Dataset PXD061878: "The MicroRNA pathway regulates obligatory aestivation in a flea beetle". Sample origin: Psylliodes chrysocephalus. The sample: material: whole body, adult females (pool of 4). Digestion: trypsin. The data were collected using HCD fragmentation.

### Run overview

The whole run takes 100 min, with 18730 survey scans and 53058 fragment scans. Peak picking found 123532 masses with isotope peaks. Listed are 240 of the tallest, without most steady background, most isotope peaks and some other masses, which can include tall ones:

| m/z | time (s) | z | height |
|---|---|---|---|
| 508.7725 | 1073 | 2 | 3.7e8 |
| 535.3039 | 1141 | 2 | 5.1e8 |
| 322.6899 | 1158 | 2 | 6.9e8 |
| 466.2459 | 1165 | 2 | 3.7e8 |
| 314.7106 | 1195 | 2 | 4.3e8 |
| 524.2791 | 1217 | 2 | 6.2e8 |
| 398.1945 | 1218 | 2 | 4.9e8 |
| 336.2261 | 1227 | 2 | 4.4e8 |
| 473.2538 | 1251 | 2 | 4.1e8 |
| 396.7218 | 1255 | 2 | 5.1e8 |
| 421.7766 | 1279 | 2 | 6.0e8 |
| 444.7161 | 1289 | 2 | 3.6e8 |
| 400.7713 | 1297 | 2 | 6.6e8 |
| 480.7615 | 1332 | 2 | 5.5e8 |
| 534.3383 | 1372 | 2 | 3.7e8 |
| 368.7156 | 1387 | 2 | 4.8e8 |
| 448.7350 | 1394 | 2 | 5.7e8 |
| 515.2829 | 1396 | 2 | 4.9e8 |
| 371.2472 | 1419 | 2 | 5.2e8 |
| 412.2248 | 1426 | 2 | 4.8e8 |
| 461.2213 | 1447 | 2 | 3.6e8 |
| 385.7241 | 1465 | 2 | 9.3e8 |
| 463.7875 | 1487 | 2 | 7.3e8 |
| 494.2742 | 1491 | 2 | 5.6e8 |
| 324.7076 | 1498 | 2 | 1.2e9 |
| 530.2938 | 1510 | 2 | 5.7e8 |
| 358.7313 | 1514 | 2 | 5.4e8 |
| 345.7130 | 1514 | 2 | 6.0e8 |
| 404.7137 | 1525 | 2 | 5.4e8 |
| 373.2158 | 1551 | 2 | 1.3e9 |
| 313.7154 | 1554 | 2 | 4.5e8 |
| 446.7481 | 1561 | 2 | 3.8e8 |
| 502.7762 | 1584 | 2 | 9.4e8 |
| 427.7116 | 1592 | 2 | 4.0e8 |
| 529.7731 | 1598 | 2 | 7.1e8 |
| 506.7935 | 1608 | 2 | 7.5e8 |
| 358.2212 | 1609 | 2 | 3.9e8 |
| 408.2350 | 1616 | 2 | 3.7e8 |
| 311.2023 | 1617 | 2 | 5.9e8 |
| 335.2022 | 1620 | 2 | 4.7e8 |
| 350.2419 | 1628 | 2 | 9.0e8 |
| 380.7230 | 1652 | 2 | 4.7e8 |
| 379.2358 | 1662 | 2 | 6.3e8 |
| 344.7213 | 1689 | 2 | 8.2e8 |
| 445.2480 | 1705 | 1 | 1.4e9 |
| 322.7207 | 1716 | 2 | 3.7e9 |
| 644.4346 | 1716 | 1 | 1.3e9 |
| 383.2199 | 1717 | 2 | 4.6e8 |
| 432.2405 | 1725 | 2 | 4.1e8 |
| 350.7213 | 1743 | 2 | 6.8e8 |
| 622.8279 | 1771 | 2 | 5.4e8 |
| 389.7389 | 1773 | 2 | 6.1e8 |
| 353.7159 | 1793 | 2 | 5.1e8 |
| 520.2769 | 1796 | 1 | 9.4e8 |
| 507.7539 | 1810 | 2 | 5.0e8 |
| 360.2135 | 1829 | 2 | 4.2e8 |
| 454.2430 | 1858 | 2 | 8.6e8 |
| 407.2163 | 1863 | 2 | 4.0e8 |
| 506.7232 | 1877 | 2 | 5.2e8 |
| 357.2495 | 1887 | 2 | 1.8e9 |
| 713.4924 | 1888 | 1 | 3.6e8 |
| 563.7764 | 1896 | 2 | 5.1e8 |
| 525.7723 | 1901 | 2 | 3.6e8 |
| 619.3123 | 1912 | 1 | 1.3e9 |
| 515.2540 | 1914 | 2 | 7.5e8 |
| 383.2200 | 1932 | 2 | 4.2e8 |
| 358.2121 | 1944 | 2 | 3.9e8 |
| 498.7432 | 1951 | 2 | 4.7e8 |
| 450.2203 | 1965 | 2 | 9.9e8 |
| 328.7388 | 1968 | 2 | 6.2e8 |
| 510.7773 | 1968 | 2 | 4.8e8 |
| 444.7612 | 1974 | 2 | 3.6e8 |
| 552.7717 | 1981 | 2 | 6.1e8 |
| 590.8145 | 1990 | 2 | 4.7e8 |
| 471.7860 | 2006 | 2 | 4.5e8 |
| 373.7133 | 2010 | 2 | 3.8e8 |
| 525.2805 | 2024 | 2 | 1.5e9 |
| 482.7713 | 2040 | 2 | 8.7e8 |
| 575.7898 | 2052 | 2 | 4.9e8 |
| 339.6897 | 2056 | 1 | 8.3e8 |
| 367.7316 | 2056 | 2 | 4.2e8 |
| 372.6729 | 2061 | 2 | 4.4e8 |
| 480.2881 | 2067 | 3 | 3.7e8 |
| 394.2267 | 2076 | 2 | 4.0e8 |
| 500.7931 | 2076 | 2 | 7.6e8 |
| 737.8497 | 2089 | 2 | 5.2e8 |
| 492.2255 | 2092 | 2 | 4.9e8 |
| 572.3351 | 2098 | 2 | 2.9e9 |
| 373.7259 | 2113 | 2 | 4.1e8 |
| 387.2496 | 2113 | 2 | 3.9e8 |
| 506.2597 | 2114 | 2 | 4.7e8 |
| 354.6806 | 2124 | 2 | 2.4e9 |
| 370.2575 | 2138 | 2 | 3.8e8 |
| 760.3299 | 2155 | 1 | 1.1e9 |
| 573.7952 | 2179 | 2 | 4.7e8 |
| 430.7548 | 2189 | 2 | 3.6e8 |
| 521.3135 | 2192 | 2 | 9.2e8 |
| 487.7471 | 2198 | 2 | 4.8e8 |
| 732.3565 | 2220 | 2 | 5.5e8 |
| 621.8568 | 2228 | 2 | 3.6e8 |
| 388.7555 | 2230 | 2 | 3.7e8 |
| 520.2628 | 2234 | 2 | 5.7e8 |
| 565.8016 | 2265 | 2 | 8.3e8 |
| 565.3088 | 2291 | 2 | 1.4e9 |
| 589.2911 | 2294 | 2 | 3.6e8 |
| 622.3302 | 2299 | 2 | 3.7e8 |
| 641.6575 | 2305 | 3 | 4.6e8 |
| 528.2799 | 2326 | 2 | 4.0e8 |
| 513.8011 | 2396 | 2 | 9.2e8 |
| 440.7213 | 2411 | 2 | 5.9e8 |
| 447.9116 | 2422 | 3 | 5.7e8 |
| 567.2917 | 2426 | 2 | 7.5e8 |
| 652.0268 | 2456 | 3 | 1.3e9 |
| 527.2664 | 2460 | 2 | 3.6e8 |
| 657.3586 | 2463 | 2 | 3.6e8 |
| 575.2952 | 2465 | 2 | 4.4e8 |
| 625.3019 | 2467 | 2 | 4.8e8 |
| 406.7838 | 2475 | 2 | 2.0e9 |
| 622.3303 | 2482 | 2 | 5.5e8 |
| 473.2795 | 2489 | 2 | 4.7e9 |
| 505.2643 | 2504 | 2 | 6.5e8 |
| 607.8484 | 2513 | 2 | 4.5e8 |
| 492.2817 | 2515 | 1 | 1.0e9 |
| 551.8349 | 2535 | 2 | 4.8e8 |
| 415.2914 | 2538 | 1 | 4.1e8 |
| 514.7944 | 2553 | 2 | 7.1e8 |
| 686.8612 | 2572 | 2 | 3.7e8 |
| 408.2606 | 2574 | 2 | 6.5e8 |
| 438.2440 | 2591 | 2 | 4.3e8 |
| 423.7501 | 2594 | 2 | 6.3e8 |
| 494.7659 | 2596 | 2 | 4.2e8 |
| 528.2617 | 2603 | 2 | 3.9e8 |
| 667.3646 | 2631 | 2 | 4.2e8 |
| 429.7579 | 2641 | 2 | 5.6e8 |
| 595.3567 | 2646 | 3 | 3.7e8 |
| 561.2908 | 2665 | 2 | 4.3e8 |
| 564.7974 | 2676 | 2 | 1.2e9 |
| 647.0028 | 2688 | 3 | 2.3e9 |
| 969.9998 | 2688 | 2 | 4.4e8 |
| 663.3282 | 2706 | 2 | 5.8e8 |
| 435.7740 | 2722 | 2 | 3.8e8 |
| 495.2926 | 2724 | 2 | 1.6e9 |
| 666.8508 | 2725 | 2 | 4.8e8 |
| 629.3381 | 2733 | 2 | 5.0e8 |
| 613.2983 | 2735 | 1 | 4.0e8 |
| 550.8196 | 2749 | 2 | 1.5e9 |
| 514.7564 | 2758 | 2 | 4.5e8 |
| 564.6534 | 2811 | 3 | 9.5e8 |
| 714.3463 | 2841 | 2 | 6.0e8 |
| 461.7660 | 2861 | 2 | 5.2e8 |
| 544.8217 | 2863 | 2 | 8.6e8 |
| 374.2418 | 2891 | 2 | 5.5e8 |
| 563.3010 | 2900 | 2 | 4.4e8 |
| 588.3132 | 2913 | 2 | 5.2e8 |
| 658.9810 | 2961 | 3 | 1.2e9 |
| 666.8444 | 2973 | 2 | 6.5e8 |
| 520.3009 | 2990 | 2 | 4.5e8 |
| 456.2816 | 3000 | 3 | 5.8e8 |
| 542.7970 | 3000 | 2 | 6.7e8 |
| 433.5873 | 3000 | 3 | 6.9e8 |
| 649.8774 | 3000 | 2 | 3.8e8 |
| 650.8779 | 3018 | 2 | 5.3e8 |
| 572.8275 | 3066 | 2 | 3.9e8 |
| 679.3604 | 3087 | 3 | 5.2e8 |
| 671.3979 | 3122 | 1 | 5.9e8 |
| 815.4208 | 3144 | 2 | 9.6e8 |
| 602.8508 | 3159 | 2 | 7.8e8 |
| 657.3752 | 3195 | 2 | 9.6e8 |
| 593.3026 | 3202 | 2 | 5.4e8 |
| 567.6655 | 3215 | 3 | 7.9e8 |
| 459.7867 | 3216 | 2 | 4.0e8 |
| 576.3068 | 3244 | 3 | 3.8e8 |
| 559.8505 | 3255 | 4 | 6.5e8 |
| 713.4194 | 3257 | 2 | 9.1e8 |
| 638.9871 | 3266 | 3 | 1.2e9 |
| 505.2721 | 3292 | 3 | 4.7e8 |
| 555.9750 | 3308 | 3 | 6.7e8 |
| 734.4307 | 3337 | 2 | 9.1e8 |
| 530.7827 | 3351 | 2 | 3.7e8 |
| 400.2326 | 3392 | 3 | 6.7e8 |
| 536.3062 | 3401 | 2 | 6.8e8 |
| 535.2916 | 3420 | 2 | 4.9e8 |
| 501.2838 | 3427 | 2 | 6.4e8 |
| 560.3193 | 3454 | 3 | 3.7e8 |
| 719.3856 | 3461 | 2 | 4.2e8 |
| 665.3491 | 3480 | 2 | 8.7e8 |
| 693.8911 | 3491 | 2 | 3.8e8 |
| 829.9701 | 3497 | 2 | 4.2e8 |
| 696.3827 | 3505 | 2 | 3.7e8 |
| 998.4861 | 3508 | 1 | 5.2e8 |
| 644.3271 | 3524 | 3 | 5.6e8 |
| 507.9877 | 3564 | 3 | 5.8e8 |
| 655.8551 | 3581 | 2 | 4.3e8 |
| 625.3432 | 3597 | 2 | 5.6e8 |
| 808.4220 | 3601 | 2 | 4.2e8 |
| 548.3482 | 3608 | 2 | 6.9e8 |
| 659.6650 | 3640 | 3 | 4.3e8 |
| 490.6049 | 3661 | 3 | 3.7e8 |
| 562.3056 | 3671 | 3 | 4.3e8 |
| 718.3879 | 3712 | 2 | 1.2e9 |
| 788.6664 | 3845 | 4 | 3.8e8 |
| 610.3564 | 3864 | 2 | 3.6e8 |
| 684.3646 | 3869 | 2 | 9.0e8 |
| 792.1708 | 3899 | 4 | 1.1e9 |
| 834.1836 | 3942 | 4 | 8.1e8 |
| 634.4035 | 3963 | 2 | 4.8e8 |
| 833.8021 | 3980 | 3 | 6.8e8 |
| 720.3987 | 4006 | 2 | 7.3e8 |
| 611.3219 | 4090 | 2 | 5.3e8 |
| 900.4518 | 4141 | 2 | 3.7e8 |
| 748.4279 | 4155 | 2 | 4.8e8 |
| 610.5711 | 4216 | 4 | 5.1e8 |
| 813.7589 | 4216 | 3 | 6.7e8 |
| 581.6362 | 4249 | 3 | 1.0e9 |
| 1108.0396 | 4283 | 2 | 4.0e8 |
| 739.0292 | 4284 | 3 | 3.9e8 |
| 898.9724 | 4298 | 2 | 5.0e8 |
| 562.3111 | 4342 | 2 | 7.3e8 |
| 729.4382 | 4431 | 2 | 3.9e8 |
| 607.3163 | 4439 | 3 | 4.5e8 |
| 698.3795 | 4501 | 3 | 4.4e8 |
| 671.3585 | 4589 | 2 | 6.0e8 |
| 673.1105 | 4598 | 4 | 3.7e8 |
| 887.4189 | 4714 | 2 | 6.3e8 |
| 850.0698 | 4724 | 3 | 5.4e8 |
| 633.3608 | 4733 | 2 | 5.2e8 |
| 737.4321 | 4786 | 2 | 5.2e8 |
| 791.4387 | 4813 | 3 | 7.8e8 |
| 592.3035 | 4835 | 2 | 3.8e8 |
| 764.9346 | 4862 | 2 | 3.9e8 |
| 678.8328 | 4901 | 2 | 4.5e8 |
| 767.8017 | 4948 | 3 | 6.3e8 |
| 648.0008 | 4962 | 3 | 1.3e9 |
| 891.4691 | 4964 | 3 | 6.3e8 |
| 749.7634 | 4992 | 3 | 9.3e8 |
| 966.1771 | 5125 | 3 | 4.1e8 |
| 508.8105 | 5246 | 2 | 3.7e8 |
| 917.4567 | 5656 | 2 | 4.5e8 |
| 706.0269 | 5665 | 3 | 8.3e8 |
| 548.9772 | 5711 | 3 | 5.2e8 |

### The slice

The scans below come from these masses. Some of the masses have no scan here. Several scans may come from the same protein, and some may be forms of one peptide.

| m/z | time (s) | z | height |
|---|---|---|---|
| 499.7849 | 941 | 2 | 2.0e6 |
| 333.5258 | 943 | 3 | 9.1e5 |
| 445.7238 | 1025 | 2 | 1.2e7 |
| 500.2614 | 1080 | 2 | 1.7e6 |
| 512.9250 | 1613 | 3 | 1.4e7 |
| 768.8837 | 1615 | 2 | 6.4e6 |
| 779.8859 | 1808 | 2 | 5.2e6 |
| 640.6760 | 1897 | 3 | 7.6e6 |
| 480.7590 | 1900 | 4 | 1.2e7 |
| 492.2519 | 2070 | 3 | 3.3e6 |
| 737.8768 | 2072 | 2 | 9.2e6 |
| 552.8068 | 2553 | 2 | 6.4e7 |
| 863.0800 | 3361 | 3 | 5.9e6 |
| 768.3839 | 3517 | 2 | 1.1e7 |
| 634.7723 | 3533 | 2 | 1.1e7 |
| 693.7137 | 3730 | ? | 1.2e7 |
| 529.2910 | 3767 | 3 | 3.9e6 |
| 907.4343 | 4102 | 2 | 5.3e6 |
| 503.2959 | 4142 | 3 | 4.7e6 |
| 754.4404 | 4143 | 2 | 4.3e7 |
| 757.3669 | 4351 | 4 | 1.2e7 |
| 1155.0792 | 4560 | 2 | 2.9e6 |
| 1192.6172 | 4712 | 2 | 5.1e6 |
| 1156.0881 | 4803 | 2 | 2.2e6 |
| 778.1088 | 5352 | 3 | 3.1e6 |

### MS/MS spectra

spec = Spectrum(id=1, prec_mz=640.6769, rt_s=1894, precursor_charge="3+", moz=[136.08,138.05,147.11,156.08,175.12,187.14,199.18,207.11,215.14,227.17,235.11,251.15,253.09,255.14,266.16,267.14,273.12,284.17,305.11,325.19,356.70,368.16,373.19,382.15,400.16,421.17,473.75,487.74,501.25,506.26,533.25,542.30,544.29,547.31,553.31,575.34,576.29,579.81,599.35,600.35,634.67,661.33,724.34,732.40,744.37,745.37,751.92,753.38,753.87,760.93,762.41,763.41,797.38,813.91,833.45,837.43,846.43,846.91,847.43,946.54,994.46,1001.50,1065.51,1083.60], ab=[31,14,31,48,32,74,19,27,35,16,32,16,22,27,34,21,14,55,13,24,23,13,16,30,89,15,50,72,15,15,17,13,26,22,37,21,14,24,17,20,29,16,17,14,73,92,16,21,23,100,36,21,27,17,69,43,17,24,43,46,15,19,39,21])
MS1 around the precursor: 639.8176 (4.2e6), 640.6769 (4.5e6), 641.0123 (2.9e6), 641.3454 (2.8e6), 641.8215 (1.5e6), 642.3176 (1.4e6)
Peptide: FDHPVQLHLAYTTLHK
Estimated confidence: 0.99
Protein: E1 ubiquitin-activating enzyme (PSYICH_LOCUS677, A0A9P0CED6)
Labelled peaks: 136.08 immonium Y, 147.11 y1, 187.14 internal TL-CO, 215.14 internal TL, 235.11 a2, 251.15 internal LH, 253.09 internal DH, 266.16 y2-H2O, 267.14 y2-NH3, 284.17 y2, 325.19 internal PVQ, 382.15 b3-H2O, 400.16 b3, 487.74 b8(2+), 542.30 y9(2+), 544.29 b9(2+), 553.31 y14(3+), 579.81 b10(2+), 599.35 y5, 634.67 p-H2O(3+), 661.33 b11(2+), 724.34 b6, 751.92 y13-H2O(2+), 753.38 b13-H2O(2+), 753.87 b13-NH3(2+), 760.93 y13(2+), 762.41 y6, 833.45 y7, 837.43 b7, 946.54 y8, 1083.60 y9

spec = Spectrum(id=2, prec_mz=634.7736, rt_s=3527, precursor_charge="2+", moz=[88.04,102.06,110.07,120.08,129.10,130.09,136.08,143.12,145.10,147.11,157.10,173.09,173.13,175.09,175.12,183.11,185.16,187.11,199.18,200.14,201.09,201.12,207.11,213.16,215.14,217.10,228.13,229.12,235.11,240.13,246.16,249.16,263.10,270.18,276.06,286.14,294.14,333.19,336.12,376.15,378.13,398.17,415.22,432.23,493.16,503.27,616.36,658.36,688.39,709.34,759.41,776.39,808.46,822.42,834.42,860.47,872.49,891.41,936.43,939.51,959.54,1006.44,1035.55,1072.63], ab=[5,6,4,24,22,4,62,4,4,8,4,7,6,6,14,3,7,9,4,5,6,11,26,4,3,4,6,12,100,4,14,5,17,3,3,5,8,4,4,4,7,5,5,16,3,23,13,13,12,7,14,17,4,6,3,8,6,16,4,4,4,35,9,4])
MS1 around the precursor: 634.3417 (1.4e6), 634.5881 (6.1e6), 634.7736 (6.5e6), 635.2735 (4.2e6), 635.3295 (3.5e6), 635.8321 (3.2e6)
Peptide: DFDDC(cam)LAWAR
Estimated confidence: 0.99
Protein: E1 ubiquitin-activating enzyme (PSYICH_LOCUS677, A0A9P0CED6)
Labelled peaks: 88.04 a1, 120.08 immonium F, 175.12 y1, 235.11 a2, 246.16 y2, 263.10 b2, 276.06 internal DC(cam), 378.13 b3, 432.23 y3, 493.16 b4, 503.27 y4, 616.36 y5, 776.39 y6, 891.41 y7, 1006.44 y8

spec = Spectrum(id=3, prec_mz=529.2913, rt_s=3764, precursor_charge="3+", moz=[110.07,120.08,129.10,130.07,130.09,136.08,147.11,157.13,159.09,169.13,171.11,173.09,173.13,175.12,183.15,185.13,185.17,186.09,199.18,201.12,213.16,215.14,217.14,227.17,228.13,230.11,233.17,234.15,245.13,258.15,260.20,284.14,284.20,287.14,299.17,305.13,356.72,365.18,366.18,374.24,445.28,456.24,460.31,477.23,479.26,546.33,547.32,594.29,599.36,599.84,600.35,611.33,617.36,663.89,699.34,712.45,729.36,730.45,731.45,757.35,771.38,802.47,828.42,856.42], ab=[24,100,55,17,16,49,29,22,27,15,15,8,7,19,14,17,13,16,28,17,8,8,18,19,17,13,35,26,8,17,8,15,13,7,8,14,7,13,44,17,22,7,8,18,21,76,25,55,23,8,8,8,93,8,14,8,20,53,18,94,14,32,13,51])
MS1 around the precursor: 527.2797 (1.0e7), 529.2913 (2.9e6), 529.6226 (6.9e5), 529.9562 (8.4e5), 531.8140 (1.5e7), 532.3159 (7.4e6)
Peptide: DLHLDYVLATANLK
Estimated confidence: 0.99
Protein: E1 ubiquitin-activating enzyme (PSYICH_LOCUS677, A0A9P0CED6)
Labelled peaks: 110.07 immonium H, 129.10 y1-H2O, 130.09 y1-NH3, 136.08 immonium Y, 147.11 y1, 157.13 internal LA-CO, 173.09 internal AT, 185.13 internal LA, 185.17 internal VL-CO, 186.09 internal AN, 201.12 a2, 213.16 internal VL, 228.13 internal NL, 260.20 y2, 284.20 internal VLA, 287.14 internal TAN, 299.17 internal ANL, 356.72 y7-H2O(2+), 366.18 b3, 374.24 y3, 445.28 y4, 479.26 b4, 546.33 y5, 594.29 b5, 599.36 y6-H2O, 617.36 y6, 729.36 a6, 730.45 y7, 757.35 b6, 828.42 a7, 856.42 b7

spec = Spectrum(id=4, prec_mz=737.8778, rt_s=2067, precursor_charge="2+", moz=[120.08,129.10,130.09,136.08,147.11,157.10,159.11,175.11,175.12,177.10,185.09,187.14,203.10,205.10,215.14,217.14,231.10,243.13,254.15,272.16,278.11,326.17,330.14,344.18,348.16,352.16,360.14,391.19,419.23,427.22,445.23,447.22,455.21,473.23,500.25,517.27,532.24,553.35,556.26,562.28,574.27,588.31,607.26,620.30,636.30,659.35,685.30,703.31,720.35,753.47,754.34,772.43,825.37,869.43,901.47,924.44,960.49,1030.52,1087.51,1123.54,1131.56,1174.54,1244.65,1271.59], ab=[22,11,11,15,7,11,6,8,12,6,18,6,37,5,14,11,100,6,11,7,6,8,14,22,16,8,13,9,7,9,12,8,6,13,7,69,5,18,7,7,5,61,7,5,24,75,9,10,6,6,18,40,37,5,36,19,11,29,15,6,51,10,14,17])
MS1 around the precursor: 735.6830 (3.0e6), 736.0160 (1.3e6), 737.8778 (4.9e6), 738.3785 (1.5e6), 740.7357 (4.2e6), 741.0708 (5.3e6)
Peptide: TEITEELAAPTGSR
Estimated confidence: 0.90
Protein: E1 ubiquitin-activating enzyme (PSYICH_LOCUS677, A0A9P0CED6)
Labelled peaks: 187.14 internal IT-CO, 203.10 a2, 215.14 internal IT, 231.10 b2, 243.13 internal EI, 326.17 b3-H2O, 344.18 b3, 360.14 internal TEE, 427.22 b4-H2O, 445.23 b4, 473.23 internal EITE, 500.25 y5-NH3, 517.27 y5, 556.26 b5-H2O, 574.27 b5, 588.31 y6, 659.35 y7, 685.30 b6-H2O, 703.31 b6, 772.43 y8, 869.43 b8-H2O, 901.47 y9, 1030.52 y10, 1131.56 y11, 1244.65 y12

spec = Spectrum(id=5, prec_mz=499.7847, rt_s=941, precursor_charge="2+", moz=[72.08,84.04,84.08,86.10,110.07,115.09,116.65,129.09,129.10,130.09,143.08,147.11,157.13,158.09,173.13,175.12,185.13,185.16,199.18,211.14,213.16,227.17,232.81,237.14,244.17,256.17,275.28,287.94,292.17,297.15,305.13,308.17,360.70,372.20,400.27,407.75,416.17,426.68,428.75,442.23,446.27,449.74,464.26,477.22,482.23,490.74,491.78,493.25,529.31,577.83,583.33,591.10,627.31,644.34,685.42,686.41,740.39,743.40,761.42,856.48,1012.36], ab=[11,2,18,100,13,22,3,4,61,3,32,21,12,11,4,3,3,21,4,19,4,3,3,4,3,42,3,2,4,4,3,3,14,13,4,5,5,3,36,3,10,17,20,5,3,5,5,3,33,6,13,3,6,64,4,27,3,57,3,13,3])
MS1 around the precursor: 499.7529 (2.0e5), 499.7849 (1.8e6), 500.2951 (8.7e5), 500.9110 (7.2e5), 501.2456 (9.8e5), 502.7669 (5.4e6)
Peptide: AALVDERPK
Estimated confidence: 0.99
Protein: E1 ubiquitin-activating enzyme (PSYICH_LOCUS677, A0A9P0CED6)
Labelled peaks: 72.08 immonium V, 84.04 immonium E-H2O, 84.08 immonium K-NH3, 86.10 immonium L/I, 115.09 a2, 129.10 y1-H2O, 130.09 y1-NH3, 143.08 b2, 147.11 y1, 157.13 internal AL-CO, 185.13 internal AL, 185.16 internal LV-CO, 213.16 internal LV, 244.17 y2, 256.17 b3, 372.20 y6(2+), 400.27 y3, 428.75 y7(2+), 464.26 y8(2+), 529.31 y4, 627.31 y5-NH3, 644.34 y5, 743.40 y6

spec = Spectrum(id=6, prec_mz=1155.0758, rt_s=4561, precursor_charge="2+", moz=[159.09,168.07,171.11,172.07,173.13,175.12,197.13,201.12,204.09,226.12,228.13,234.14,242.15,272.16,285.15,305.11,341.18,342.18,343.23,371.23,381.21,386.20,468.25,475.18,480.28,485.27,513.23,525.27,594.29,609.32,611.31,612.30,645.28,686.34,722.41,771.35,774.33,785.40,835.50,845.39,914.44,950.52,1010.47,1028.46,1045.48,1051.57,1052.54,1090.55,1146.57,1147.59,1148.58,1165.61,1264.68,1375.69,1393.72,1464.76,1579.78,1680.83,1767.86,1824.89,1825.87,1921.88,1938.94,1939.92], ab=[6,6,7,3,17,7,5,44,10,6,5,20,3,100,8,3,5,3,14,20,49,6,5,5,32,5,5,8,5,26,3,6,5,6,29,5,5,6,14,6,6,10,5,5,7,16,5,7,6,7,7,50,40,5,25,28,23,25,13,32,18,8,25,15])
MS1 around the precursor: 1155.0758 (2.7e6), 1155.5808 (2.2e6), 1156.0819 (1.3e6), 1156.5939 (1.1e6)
Peptide: SLAVNGSTDAEVNTDILEVFSK
Estimated confidence: 0.99
Protein: E1 ubiquitin-activating enzyme (PSYICH_LOCUS677, A0A9P0CED6)
Labelled peaks: 171.11 internal AV, 172.07 internal NG, 173.13 a2, 201.12 b2, 234.14 y2, 272.16 b3, 285.15 internal AVN, 342.18 internal AVNG, 343.23 a4, 371.23 b4, 381.21 y3, 468.25 b5-NH3, 480.28 y4, 485.27 b5, 525.27 b6-NH3, 609.32 y5, 611.31 b7-H2O, 612.30 b7-NH3, 722.41 y6, 835.50 y7, 845.39 b9, 950.52 y8, 1028.46 b11-NH3, 1045.48 b11, 1051.57 y9, 1146.57 p-NH3(2+), 1148.58 y10-NH3, 1165.61 y10, 1264.68 y11, 1393.72 y12, 1464.76 y13, 1579.78 y14, 1680.83 y15, 1767.86 y16, 1824.89 y17, 1938.94 y18

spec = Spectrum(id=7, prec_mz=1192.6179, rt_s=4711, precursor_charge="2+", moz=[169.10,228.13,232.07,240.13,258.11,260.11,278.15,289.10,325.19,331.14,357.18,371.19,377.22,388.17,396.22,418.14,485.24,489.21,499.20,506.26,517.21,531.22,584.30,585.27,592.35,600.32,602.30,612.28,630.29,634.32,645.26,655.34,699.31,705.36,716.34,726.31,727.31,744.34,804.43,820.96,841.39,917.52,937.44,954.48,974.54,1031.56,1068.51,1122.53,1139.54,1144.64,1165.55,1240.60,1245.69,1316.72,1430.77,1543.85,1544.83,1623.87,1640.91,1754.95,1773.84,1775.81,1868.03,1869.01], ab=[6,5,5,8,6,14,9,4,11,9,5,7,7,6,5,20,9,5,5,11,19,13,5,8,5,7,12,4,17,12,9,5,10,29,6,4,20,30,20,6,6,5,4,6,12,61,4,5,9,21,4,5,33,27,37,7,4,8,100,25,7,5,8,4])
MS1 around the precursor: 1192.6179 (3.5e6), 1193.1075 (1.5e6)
Peptide: VC(cam)AGELNPINATIGGIVAQEVMK
Estimated confidence: 0.99
Protein: E1 ubiquitin-activating enzyme (PSYICH_LOCUS677, A0A9P0CED6)
Labelled peaks: 228.13 internal LN, 232.07 internal C(cam)A, 258.11 internal QE, 260.11 b2, 278.15 y2, 289.10 internal C(cam)AG, 325.19 internal LNP, 331.14 b3, 357.18 internal ELN, 371.19 internal AGEL, 377.22 y3, 388.17 b4, 396.22 internal PINA, 418.14 internal C(cam)AGE, 489.21 a5, 499.20 b5-H2O, 506.26 y4, 517.21 b5, 602.30 a6, 612.28 b6-H2O, 630.29 b6, 634.32 y5, 705.36 y6, 716.34 a7, 727.31 b7-NH3, 744.34 b7, 804.43 y7, 820.96 y16(2+), 841.39 b8, 917.52 y8, 937.44 b9-NH3, 954.48 b9, 974.54 y9, 1031.56 y10, 1068.51 b10, 1122.53 b11-NH3, 1139.54 b11, 1144.64 y11, 1240.60 b12, 1245.69 y12, 1316.72 y13, 1430.77 y14, 1543.85 y15, 1623.87 y16-NH3, 1640.91 y16, 1754.95 y17, 1868.03 y18

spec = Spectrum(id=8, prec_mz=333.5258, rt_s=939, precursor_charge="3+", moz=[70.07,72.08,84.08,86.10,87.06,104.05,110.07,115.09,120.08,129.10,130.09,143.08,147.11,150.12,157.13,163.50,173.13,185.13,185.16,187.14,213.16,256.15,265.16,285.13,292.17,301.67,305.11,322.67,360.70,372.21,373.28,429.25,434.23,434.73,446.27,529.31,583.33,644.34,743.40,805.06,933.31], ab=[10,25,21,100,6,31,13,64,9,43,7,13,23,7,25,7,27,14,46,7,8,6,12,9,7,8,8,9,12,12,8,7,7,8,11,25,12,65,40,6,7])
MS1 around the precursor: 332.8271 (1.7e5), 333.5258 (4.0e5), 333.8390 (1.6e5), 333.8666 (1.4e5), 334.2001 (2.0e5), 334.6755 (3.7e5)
Same neutral mass as scan 5, in a different charge state and at about the same time. The peaks in common include scan 5's b2, y1, y4, y5, y6 and y6(2+).
Peptide: AALVDERPK
Estimated confidence: 0.99
Protein: E1 ubiquitin-activating enzyme (PSYICH_LOCUS677, A0A9P0CED6)
Labelled peaks: 70.07 immonium P, 72.08 immonium V, 84.08 immonium K-NH3, 86.10 immonium L/I, 115.09 a2, 129.10 y1-H2O, 130.09 y1-NH3, 143.08 b2, 147.11 y1, 157.13 internal AL-CO, 185.13 internal AL, 185.16 internal LV-CO, 213.16 internal LV, 256.15 y4-H2O(2+), 265.16 y4(2+), 322.67 y5(2+), 372.21 y6(2+), 529.31 y4, 644.34 y5, 743.40 y6

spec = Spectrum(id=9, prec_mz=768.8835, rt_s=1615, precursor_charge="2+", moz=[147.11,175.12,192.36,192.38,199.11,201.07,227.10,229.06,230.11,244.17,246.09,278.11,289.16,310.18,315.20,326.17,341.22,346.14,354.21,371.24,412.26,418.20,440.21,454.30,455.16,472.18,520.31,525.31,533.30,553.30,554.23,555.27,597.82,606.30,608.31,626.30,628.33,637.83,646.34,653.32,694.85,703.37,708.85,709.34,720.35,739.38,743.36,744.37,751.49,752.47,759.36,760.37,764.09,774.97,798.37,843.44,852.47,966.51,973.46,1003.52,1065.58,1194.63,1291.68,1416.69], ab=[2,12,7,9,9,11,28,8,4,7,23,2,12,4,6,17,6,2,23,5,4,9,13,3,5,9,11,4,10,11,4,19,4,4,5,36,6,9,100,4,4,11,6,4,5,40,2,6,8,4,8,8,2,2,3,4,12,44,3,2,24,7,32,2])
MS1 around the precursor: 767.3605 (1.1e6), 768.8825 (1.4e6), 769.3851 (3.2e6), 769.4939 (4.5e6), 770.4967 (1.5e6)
Peptide: MNPEVNIIAHENR
Estimated confidence: 0.99
Protein: E1 ubiquitin-activating enzyme (PSYICH_LOCUS677, A0A9P0CED6)
Labelled peaks: 175.12 y1, 199.11 internal PE-CO, 227.10 internal PE, 229.06 b2-NH3, 246.09 b2, 289.16 y2, 326.17 internal PEV, 341.22 internal NII, 412.26 internal NIIA, 418.20 y3, 440.21 internal NPEV, 455.16 b4-NH3, 472.18 b4, 533.30 y9(2+), 553.30 internal PEVNI, 554.23 b5-NH3, 555.27 y4, 597.82 y10(2+), 626.30 y5, 637.83 y11-NH3(2+), 646.34 y11(2+), 694.85 y12-NH3(2+), 703.37 y12(2+), 739.38 y6, 760.37 p-NH3(2+), 798.37 b7, 852.47 y7, 966.51 y8, 1065.58 y9, 1194.63 y10, 1291.68 y11

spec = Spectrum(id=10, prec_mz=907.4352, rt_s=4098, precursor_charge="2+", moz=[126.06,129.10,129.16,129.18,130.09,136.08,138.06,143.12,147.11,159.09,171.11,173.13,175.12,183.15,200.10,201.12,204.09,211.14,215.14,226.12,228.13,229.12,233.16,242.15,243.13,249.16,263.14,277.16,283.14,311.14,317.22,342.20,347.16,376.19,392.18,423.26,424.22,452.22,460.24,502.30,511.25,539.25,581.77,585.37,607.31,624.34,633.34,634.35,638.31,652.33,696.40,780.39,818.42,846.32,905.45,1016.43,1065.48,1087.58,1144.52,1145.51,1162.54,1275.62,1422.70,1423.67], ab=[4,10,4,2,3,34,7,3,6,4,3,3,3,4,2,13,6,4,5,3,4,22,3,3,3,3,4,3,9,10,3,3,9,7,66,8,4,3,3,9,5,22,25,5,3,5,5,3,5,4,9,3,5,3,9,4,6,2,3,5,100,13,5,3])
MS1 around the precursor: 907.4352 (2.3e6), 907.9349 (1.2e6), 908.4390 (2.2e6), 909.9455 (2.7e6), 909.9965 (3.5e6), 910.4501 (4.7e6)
Peptide: DLYFLPC(cam)SGQMGQGLK
Estimated confidence: 0.99
Protein: Tr-type G domain-containing protein (PSYICH_LOCUS9726, A0A9P0D2Z0)
Labelled peaks: 129.10 y1-H2O, 130.09 y1-NH3, 136.08 immonium Y, 143.12 internal GL-CO, 147.11 y1, 171.11 internal GL, 183.15 internal LP-CO, 201.12 a2, 211.14 internal LP, 229.12 b2, 249.16 internal LY-CO, 277.16 internal LY, 283.14 internal YF-CO, 311.14 internal YF, 317.22 y3, 392.18 b3, 424.22 internal LYF, 502.30 y5, 539.25 b4, 581.77 y11(2+), 624.34 a5, 633.34 y6, 638.31 y12(2+), 652.33 b5, 818.42 y8, 905.45 y9, 1065.48 y10, 1144.52 y11-H2O, 1145.51 y11-NH3, 1162.54 y11, 1275.62 y12, 1422.70 y13

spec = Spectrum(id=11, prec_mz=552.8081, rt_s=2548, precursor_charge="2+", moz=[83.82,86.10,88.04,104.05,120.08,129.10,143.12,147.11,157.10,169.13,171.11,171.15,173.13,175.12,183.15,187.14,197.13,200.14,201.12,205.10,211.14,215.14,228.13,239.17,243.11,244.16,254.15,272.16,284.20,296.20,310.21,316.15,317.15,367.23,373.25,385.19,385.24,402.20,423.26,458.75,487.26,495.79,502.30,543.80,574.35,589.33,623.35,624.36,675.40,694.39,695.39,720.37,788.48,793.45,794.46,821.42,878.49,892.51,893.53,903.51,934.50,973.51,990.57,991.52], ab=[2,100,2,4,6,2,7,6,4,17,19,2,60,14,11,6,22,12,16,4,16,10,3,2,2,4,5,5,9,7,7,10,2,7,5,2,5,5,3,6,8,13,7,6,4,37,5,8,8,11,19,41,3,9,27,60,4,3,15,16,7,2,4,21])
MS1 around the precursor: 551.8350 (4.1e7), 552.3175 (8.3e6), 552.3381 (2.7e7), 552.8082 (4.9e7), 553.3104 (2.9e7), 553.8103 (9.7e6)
Peptide: LGLTMSEVVR
Estimated confidence: 0.99
Protein: E1 ubiquitin-activating enzyme (PSYICH_LOCUS677, A0A9P0CED6)
Labelled peaks: 86.10 immonium L/I, 104.05 immonium M, 143.12 a2, 171.11 b2, 175.12 y1, 187.14 internal LT-CO, 197.13 internal LT-H2O, 215.14 internal LT, 254.15 internal GLT-H2O, 272.16 internal GLT, 284.20 b3, 316.15 internal SEV, 367.23 b4-H2O, 373.25 y3, 385.24 b4, 402.20 y7-H2O(2+), 458.75 y8-H2O(2+), 487.26 y9-H2O(2+), 502.30 y4, 543.80 p-H2O(2+), 589.33 y5, 720.37 y6, 821.42 y7, 934.50 y8, 973.51 y9-H2O, 991.52 y9
Likely also present: LPVVAATIYR (2+), giving 211.14 b2, 310.21 b3, 623.35 y5, 694.39 y6, 793.45 y7

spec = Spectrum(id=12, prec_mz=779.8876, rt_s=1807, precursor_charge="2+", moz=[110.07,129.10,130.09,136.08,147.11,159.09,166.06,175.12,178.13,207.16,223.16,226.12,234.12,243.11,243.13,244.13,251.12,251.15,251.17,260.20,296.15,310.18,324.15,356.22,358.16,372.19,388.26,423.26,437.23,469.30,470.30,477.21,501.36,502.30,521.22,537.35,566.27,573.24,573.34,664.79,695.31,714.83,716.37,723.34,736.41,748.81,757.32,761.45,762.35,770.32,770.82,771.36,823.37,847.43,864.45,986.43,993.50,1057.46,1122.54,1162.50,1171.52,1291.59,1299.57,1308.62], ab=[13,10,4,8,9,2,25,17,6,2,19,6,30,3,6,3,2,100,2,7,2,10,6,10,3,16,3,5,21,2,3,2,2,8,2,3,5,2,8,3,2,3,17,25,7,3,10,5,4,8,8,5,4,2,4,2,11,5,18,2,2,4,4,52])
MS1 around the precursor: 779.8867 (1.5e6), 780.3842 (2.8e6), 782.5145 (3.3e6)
Peptide: LHWEEQYANQIK
Estimated confidence: 0.99
Protein: E1 ubiquitin-activating enzyme (PSYICH_LOCUS677, A0A9P0CED6)
Labelled peaks: 110.07 immonium H, 129.10 y1-H2O, 130.09 y1-NH3, 136.08 immonium Y, 147.11 y1, 159.09 immonium W, 223.16 a2, 243.11 internal NQ, 251.15 b2, 260.20 y2, 296.15 internal HW-CO, 324.15 internal HW, 388.26 y3, 437.23 b3, 477.21 internal QYAN, 502.30 y4, 566.27 b4, 573.34 y5, 695.31 b5, 714.83 y11-NH3(2+), 723.34 y11(2+), 823.37 b6, 847.43 y7-NH3, 864.45 y7, 986.43 b7, 993.50 y8, 1057.46 b8, 1122.54 y9, 1171.52 b9, 1291.59 y10-NH3, 1299.57 b10, 1308.62 y10

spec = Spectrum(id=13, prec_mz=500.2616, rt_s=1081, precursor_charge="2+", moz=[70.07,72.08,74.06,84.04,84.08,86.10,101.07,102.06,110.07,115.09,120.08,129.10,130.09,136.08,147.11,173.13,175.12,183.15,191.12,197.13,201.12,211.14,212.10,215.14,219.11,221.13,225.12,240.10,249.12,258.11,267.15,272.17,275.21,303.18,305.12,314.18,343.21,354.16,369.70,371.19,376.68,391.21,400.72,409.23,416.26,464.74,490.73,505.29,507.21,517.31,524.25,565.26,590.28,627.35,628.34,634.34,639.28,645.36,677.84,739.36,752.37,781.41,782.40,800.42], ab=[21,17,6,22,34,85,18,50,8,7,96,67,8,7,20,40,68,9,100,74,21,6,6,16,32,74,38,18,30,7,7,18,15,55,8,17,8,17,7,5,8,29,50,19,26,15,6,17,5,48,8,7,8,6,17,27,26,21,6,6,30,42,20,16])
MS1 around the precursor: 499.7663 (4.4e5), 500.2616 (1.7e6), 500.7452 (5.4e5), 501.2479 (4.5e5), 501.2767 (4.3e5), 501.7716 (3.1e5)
Peptide: AFFETEKK
Estimated confidence: 0.95
Protein: Tr-type G domain-containing protein (PSYICH_LOCUS9726, A0A9P0D2Z0)
Labelled peaks: 74.06 immonium T, 84.04 immonium E-H2O, 84.08 immonium K-NH3, 102.06 immonium E, 120.08 immonium F, 129.10 y1-H2O, 130.09 y1-NH3, 147.11 y1, 191.12 a2, 219.11 b2, 275.21 y2, 391.21 y6(2+), 464.74 y7(2+), 505.29 y4, 507.21 internal FETE, 634.34 y5, 781.41 y6

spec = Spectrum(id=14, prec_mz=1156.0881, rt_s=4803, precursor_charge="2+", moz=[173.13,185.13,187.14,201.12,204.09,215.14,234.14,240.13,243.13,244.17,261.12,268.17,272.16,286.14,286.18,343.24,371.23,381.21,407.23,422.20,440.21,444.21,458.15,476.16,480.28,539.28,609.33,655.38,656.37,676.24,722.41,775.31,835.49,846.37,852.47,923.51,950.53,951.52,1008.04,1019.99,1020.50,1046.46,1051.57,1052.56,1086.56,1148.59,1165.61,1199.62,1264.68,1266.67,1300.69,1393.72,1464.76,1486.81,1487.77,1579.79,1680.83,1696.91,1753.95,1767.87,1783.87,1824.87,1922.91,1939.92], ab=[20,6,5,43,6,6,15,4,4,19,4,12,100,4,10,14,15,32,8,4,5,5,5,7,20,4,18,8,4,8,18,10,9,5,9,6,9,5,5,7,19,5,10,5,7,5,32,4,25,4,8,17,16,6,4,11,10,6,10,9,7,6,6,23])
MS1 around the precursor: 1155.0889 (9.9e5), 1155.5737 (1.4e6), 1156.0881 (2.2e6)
Peptide: SLAVN(deam)GSTDAEVNTDILEVFSK as its M+1 isotope
Estimated confidence: 0.85
Alternative assignments: SLAVNGSTDAEVNTDILEVFSK as its M+2 isotope 0.05
Either deamidation, or the instrument picked a heavier isotope.
Protein: E1 ubiquitin-activating enzyme (PSYICH_LOCUS677, A0A9P0CED6)
Labelled peaks, taking the likeliest candidate: 173.13 a2, 185.13 internal LA, 201.12 b2, 215.14 internal LE-CO, 234.14 y2, 243.13 internal LE, 244.17 a3, 272.16 b3, 286.14 internal AVN(deam), 343.24 a4, 371.23 b4, 381.21 y3, 444.21 internal EVNT, 480.28 y4, 609.33 y5, 722.41 y6, 835.49 y7, 950.53 y8, 1019.99 y19(2+), 1020.50 y19(2+) iso1, 1046.46 b11, 1051.57 y9, 1148.59 y10-NH3, 1165.61 y10, 1264.68 y11, 1393.72 y12, 1464.76 y13, 1579.79 y14, 1680.83 y15, 1767.87 y16, 1824.87 y17, 1922.91 y18-NH3, 1939.92 y18

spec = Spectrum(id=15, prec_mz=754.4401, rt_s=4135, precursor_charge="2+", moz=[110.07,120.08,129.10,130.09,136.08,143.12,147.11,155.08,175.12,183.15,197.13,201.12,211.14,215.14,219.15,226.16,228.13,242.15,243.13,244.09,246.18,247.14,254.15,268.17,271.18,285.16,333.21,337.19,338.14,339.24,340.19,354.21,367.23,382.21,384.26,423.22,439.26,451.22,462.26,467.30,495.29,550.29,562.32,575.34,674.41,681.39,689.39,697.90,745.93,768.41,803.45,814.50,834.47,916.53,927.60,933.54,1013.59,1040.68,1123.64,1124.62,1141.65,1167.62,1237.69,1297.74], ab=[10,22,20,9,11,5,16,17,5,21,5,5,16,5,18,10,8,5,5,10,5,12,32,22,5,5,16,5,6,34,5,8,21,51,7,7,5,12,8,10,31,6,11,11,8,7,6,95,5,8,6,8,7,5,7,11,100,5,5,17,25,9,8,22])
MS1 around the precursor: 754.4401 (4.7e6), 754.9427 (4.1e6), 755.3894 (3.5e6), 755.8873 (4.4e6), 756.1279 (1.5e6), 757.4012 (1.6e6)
Peptide: LPGVQPLEVLESVK
Estimated confidence: 0.99
Protein: E1 ubiquitin-activating enzyme (PSYICH_LOCUS677, A0A9P0CED6)
Labelled peaks: 129.10 y1-H2O, 130.09 y1-NH3, 147.11 y1, 155.08 internal PG, 183.15 a2, 211.14 b2, 215.14 internal LE-CO, 228.13 internal VQ, 243.13 internal LE, 246.18 y2, 254.15 internal PGV, 268.17 b3, 285.16 internal GVQ, 333.21 y3, 339.24 a4, 340.19 internal PLE, 367.23 b4, 382.21 internal PGVQ, 439.26 internal PLEV, 462.26 y4, 467.30 a5, 495.29 b5, 562.32 y10-H2O(2+), 575.34 y5, 674.41 y6, 681.39 internal PLEVLE, 689.39 y13-NH3(2+), 697.90 y13(2+), 745.93 p-NH3(2+), 803.45 y7, 834.47 b8, 916.53 y8, 933.54 b9, 1013.59 y9, 1123.64 y10-H2O, 1124.62 y10-NH3, 1141.65 y10, 1297.74 y12

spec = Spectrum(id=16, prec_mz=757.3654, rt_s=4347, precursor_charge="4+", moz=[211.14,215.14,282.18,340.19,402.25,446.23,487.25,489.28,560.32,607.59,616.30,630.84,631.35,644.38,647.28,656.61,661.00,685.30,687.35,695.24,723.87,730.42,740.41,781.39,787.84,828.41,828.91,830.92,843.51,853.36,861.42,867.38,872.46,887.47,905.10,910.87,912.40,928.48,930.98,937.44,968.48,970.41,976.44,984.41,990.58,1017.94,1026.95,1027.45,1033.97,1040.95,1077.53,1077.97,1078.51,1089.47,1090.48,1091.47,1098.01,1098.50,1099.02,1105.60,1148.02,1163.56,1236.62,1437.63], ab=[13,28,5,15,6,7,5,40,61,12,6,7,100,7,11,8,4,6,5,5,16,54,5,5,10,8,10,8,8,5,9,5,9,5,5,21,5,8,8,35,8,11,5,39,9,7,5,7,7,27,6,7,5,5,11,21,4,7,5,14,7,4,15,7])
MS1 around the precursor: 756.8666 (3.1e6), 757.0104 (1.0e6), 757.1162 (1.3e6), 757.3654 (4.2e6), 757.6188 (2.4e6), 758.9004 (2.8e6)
Peptide: LTPLEFEKDDDSNFHMDFIVAASNLR as its M+2 isotope
Estimated confidence: 0.99
Protein: E1 ubiquitin-activating enzyme (PSYICH_LOCUS677, A0A9P0CED6)
Labelled peaks: 211.14 internal PL, 215.14 b2, 340.19 internal PLE, 402.25 y3, 487.25 internal PLEF, 489.28 y4, 560.32 y5, 616.30 internal PLEFE, 631.35 y6, 687.35 y12(2+), 730.42 y7, 843.51 y8, 861.42 y15(2+), 867.38 y22(3+), 905.10 y23(3+), 937.44 y24(3+), 976.44 y17(2+), 990.58 y9, 1017.94 b17(2+), 1033.97 y18(2+), 1091.47 b18(2+), 1098.01 y19(2+), 1105.60 y10, 1148.02 b19(2+), 1236.62 y11

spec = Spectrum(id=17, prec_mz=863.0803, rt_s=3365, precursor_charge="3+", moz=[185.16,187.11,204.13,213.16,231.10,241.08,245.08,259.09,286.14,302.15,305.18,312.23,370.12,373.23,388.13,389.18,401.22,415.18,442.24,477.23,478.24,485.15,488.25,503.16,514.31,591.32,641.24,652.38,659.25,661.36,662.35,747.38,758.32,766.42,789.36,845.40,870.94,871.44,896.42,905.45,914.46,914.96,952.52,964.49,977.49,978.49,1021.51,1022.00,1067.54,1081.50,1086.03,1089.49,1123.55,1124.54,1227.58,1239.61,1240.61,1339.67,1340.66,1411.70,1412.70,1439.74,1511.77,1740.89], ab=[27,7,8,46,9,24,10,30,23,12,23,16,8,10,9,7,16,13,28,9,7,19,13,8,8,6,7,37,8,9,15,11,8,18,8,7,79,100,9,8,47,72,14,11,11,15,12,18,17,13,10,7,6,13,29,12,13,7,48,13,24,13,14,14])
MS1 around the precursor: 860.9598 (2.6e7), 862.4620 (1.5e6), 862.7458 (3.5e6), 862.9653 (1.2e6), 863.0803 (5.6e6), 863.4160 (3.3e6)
Peptide: GVEEEDVSPGFVLC(cam)DSVNPIHTGK as its M+2 isotope
Estimated confidence: 0.99
Protein: Tr-type G domain-containing protein (PSYICH_LOCUS9726, A0A9P0D2Z0)
Labelled peaks: 185.16 internal VL-CO, 187.11 y2-NH3, 204.13 y2, 213.16 internal VL, 231.10 internal EE-CO, 241.08 internal EE-H2O, 245.08 internal ED, 259.09 internal EE, 286.14 b3, 302.15 internal PGF, 305.18 y3, 370.12 internal EEE-H2O, 388.13 internal EEE, 389.18 internal SPGF, 401.22 internal PGFV, 415.18 b4, 442.24 y4, 503.16 internal EEED, 514.31 internal PGFVL, 641.24 b6-H2O, 652.38 y6, 659.25 b6, 758.32 b7, 766.42 y7, 870.94 y16(2+), 871.44 y16(2+) iso1, 905.45 y17-H2O(2+), 914.46 y17(2+), 914.96 y17(2+) iso1, 952.52 y9, 1021.51 y19(2+), 1022.00 y19(2+) iso1, 1067.54 y10, 1086.03 y20(2+), 1227.58 y11, 1340.66 y12, 1439.74 y13, 1740.89 y16

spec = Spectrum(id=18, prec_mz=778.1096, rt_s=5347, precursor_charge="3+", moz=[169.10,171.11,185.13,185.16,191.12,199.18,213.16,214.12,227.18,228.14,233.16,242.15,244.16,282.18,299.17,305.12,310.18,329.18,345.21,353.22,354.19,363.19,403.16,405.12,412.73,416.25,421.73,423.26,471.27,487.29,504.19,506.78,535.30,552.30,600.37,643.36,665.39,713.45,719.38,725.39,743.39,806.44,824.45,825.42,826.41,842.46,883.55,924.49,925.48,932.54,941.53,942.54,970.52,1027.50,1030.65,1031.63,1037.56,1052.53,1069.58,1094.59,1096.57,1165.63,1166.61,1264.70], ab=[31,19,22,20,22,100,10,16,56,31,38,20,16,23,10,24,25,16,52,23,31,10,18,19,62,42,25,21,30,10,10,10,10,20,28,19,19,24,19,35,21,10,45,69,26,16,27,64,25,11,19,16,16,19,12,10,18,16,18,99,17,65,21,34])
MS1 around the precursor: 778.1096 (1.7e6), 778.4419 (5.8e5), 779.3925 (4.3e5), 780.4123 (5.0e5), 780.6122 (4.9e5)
Peptide: IIPAIATTTSVVAGLVC(cam)LELYK
Estimated confidence: 0.99
Protein: E1 ubiquitin-activating enzyme (PSYICH_LOCUS677, A0A9P0CED6)
Labelled peaks: 199.18 a2, 227.18 b2, 228.14 internal VAG, 242.15 internal AGL, 282.18 internal IPA, 310.18 y2, 353.22 internal PAIA, 403.16 internal C(cam)LE, 423.26 y3, 552.30 y4, 665.39 y5, 825.42 y6, 924.49 y7, 1037.56 y8, 1094.59 y9, 1165.63 y10, 1264.70 y11

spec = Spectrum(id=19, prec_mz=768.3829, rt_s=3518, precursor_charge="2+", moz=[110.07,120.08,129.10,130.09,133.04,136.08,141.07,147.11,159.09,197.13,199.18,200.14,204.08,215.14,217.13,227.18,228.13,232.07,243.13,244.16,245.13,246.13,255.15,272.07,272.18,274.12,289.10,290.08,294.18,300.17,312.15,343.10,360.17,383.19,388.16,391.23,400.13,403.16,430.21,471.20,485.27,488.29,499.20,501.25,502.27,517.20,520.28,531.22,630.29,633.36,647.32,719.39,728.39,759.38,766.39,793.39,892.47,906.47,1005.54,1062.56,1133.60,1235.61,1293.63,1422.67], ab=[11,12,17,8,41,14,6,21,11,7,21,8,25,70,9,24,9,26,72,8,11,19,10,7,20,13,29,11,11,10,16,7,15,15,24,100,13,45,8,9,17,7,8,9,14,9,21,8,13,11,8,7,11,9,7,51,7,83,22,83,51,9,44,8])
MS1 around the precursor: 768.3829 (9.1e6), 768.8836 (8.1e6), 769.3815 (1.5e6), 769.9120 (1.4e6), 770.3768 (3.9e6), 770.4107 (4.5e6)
Peptide: IEC(cam)AGVIC(cam)LEPFK
Estimated confidence: 0.99
Protein: Tr-type G domain-containing protein (PSYICH_LOCUS9726, A0A9P0D2Z0)
Labelled peaks: 120.08 immonium F, 129.10 y1-H2O, 130.09 y1-NH3, 133.04 immonium C(cam), 147.11 y1, 204.08 internal C(cam)A-CO, 215.14 a2, 217.13 internal PF-CO, 228.13 internal AGV, 232.07 internal C(cam)A, 243.13 b2, 245.13 internal PF, 246.13 internal IC(cam)-CO, 272.07 internal EC(cam)-H2O, 274.12 internal IC(cam), 289.10 internal C(cam)AG, 290.08 internal EC(cam), 294.18 y2, 388.16 internal C(cam)AGV, 391.23 y3, 403.16 b3, 430.21 internal GVIC(cam), 502.27 y4-H2O, 520.28 y4, 531.22 b5, 630.29 b6, 633.36 y5, 647.32 y11(2+), 759.38 p-H2O(2+), 793.39 y6, 906.47 y7, 1005.54 y8, 1062.56 y9, 1133.60 y10, 1293.63 y11, 1422.67 y12

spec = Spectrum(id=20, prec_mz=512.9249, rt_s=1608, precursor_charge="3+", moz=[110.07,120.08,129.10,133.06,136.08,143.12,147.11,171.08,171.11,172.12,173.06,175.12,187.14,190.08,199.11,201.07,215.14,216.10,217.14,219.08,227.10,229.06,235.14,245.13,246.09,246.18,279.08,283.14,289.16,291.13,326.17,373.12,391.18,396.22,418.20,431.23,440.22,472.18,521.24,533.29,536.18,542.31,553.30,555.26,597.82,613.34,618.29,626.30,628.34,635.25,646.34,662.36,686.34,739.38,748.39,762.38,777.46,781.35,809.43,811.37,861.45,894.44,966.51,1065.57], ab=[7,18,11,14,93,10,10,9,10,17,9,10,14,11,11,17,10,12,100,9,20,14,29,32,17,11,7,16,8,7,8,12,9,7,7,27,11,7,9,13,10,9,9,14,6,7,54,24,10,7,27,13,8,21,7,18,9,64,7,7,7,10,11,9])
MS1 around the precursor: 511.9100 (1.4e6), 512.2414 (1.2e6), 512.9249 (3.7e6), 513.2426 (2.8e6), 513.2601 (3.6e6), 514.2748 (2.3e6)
Same neutral mass as scan 9, at another charge and at about the same time. Shared peaks include that scan's y4, y5, y6, y8, y9, y9(2+), y10(2+) and y11(2+).
Peptide: MNPEVNIIAHENR
Estimated confidence: 0.99
Protein: E1 ubiquitin-activating enzyme (PSYICH_LOCUS677, A0A9P0CED6)
Labelled peaks: 110.07 immonium H, 175.12 y1, 229.06 b2-NH3, 246.09 b2, 289.16 y2, 326.17 internal PEV, 418.20 y3, 431.23 y11(3+), 440.22 internal NPEV, 472.18 b4, 533.29 y9(2+), 553.30 internal PEVNI, 555.26 y4, 597.82 y10(2+), 626.30 y5, 646.34 y11(2+), 739.38 y6, 781.35 b7-NH3, 894.44 b8-NH3, 966.51 y8, 1065.57 y9

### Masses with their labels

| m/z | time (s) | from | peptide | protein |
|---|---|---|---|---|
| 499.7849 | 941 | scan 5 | AALVDERPK | E1 ubiquitin-activating enzyme (A0A9P0CED6) |
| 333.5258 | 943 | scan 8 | AALVDERPK | E1 ubiquitin-activating enzyme (A0A9P0CED6) |
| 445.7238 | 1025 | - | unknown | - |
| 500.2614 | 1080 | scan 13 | AFFETEKK | Tr-type G domain-containing protein (A0A9P0D2Z0) |
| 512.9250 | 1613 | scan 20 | MNPEVNIIAHENR | E1 ubiquitin-activating enzyme (A0A9P0CED6) |
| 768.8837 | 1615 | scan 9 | MNPEVNIIAHENR | E1 ubiquitin-activating enzyme (A0A9P0CED6) |
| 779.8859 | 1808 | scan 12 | LHWEEQYANQIK | E1 ubiquitin-activating enzyme (A0A9P0CED6) |
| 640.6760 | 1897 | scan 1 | FDHPVQLHLAYTTLHK | E1 ubiquitin-activating enzyme (A0A9P0CED6) |
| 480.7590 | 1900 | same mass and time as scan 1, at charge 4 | FDHPVQLHLAYTTLHK | E1 ubiquitin-activating enzyme (A0A9P0CED6) |
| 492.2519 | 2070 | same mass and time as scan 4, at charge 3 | TEITEELAAPTGSR | E1 ubiquitin-activating enzyme (A0A9P0CED6) |
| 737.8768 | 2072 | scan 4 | TEITEELAAPTGSR | E1 ubiquitin-activating enzyme (A0A9P0CED6) |
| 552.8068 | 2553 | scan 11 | LGLTMSEVVR | E1 ubiquitin-activating enzyme (A0A9P0CED6) |
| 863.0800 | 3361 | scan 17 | GVEEEDVSPGFVLC(cam)DSVNPIHTGK as its M+2 isotope | Tr-type G domain-containing protein (A0A9P0D2Z0) |
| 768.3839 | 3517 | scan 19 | IEC(cam)AGVIC(cam)LEPFK | Tr-type G domain-containing protein (A0A9P0D2Z0) |
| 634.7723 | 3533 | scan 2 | DFDDC(cam)LAWAR | E1 ubiquitin-activating enzyme (A0A9P0CED6) |
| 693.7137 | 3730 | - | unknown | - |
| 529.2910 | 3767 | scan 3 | DLHLDYVLATANLK | E1 ubiquitin-activating enzyme (A0A9P0CED6) |
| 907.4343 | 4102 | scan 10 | DLYFLPC(cam)SGQMGQGLK | Tr-type G domain-containing protein (A0A9P0D2Z0) |
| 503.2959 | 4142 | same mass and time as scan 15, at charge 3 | LPGVQPLEVLESVK | E1 ubiquitin-activating enzyme (A0A9P0CED6) |
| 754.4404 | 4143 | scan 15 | LPGVQPLEVLESVK | E1 ubiquitin-activating enzyme (A0A9P0CED6) |
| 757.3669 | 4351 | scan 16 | LTPLEFEKDDDSNFHMDFIVAASNLR as its M+2 isotope | E1 ubiquitin-activating enzyme (A0A9P0CED6) |
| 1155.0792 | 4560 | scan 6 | SLAVNGSTDAEVNTDILEVFSK | E1 ubiquitin-activating enzyme (A0A9P0CED6) |
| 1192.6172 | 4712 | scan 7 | VC(cam)AGELNPINATIGGIVAQEVMK | E1 ubiquitin-activating enzyme (A0A9P0CED6) |
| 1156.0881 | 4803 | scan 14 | SLAVN(deam)GSTDAEVNTDILEVFSK as its M+1 isotope | E1 ubiquitin-activating enzyme (A0A9P0CED6) |
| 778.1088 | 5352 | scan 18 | IIPAIATTTSVVAGLVC(cam)LELYK | E1 ubiquitin-activating enzyme (A0A9P0CED6) |

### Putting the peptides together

- Scans 1, 2, 3, 4, 5, 6, 7, 8, 9, 11, 12, 14, 15, 16, 18 and 20: 13 peptides of E1 ubiquitin-activating enzyme (PSYICH_LOCUS677, A0A9P0CED6). These scans cover residues 316-331, 357-401, 427-440, 528-540, 668-712, 748-761, 833-858, 879-900 and 994-1003 of its 1041 residues.
- Scans 10, 13, 17 and 19: 4 peptides of Tr-type G domain-containing protein (PSYICH_LOCUS9726, A0A9P0D2Z0). These scans cover residues 239-246, 349-364, 464-487 and 524-536 of its 631 residues.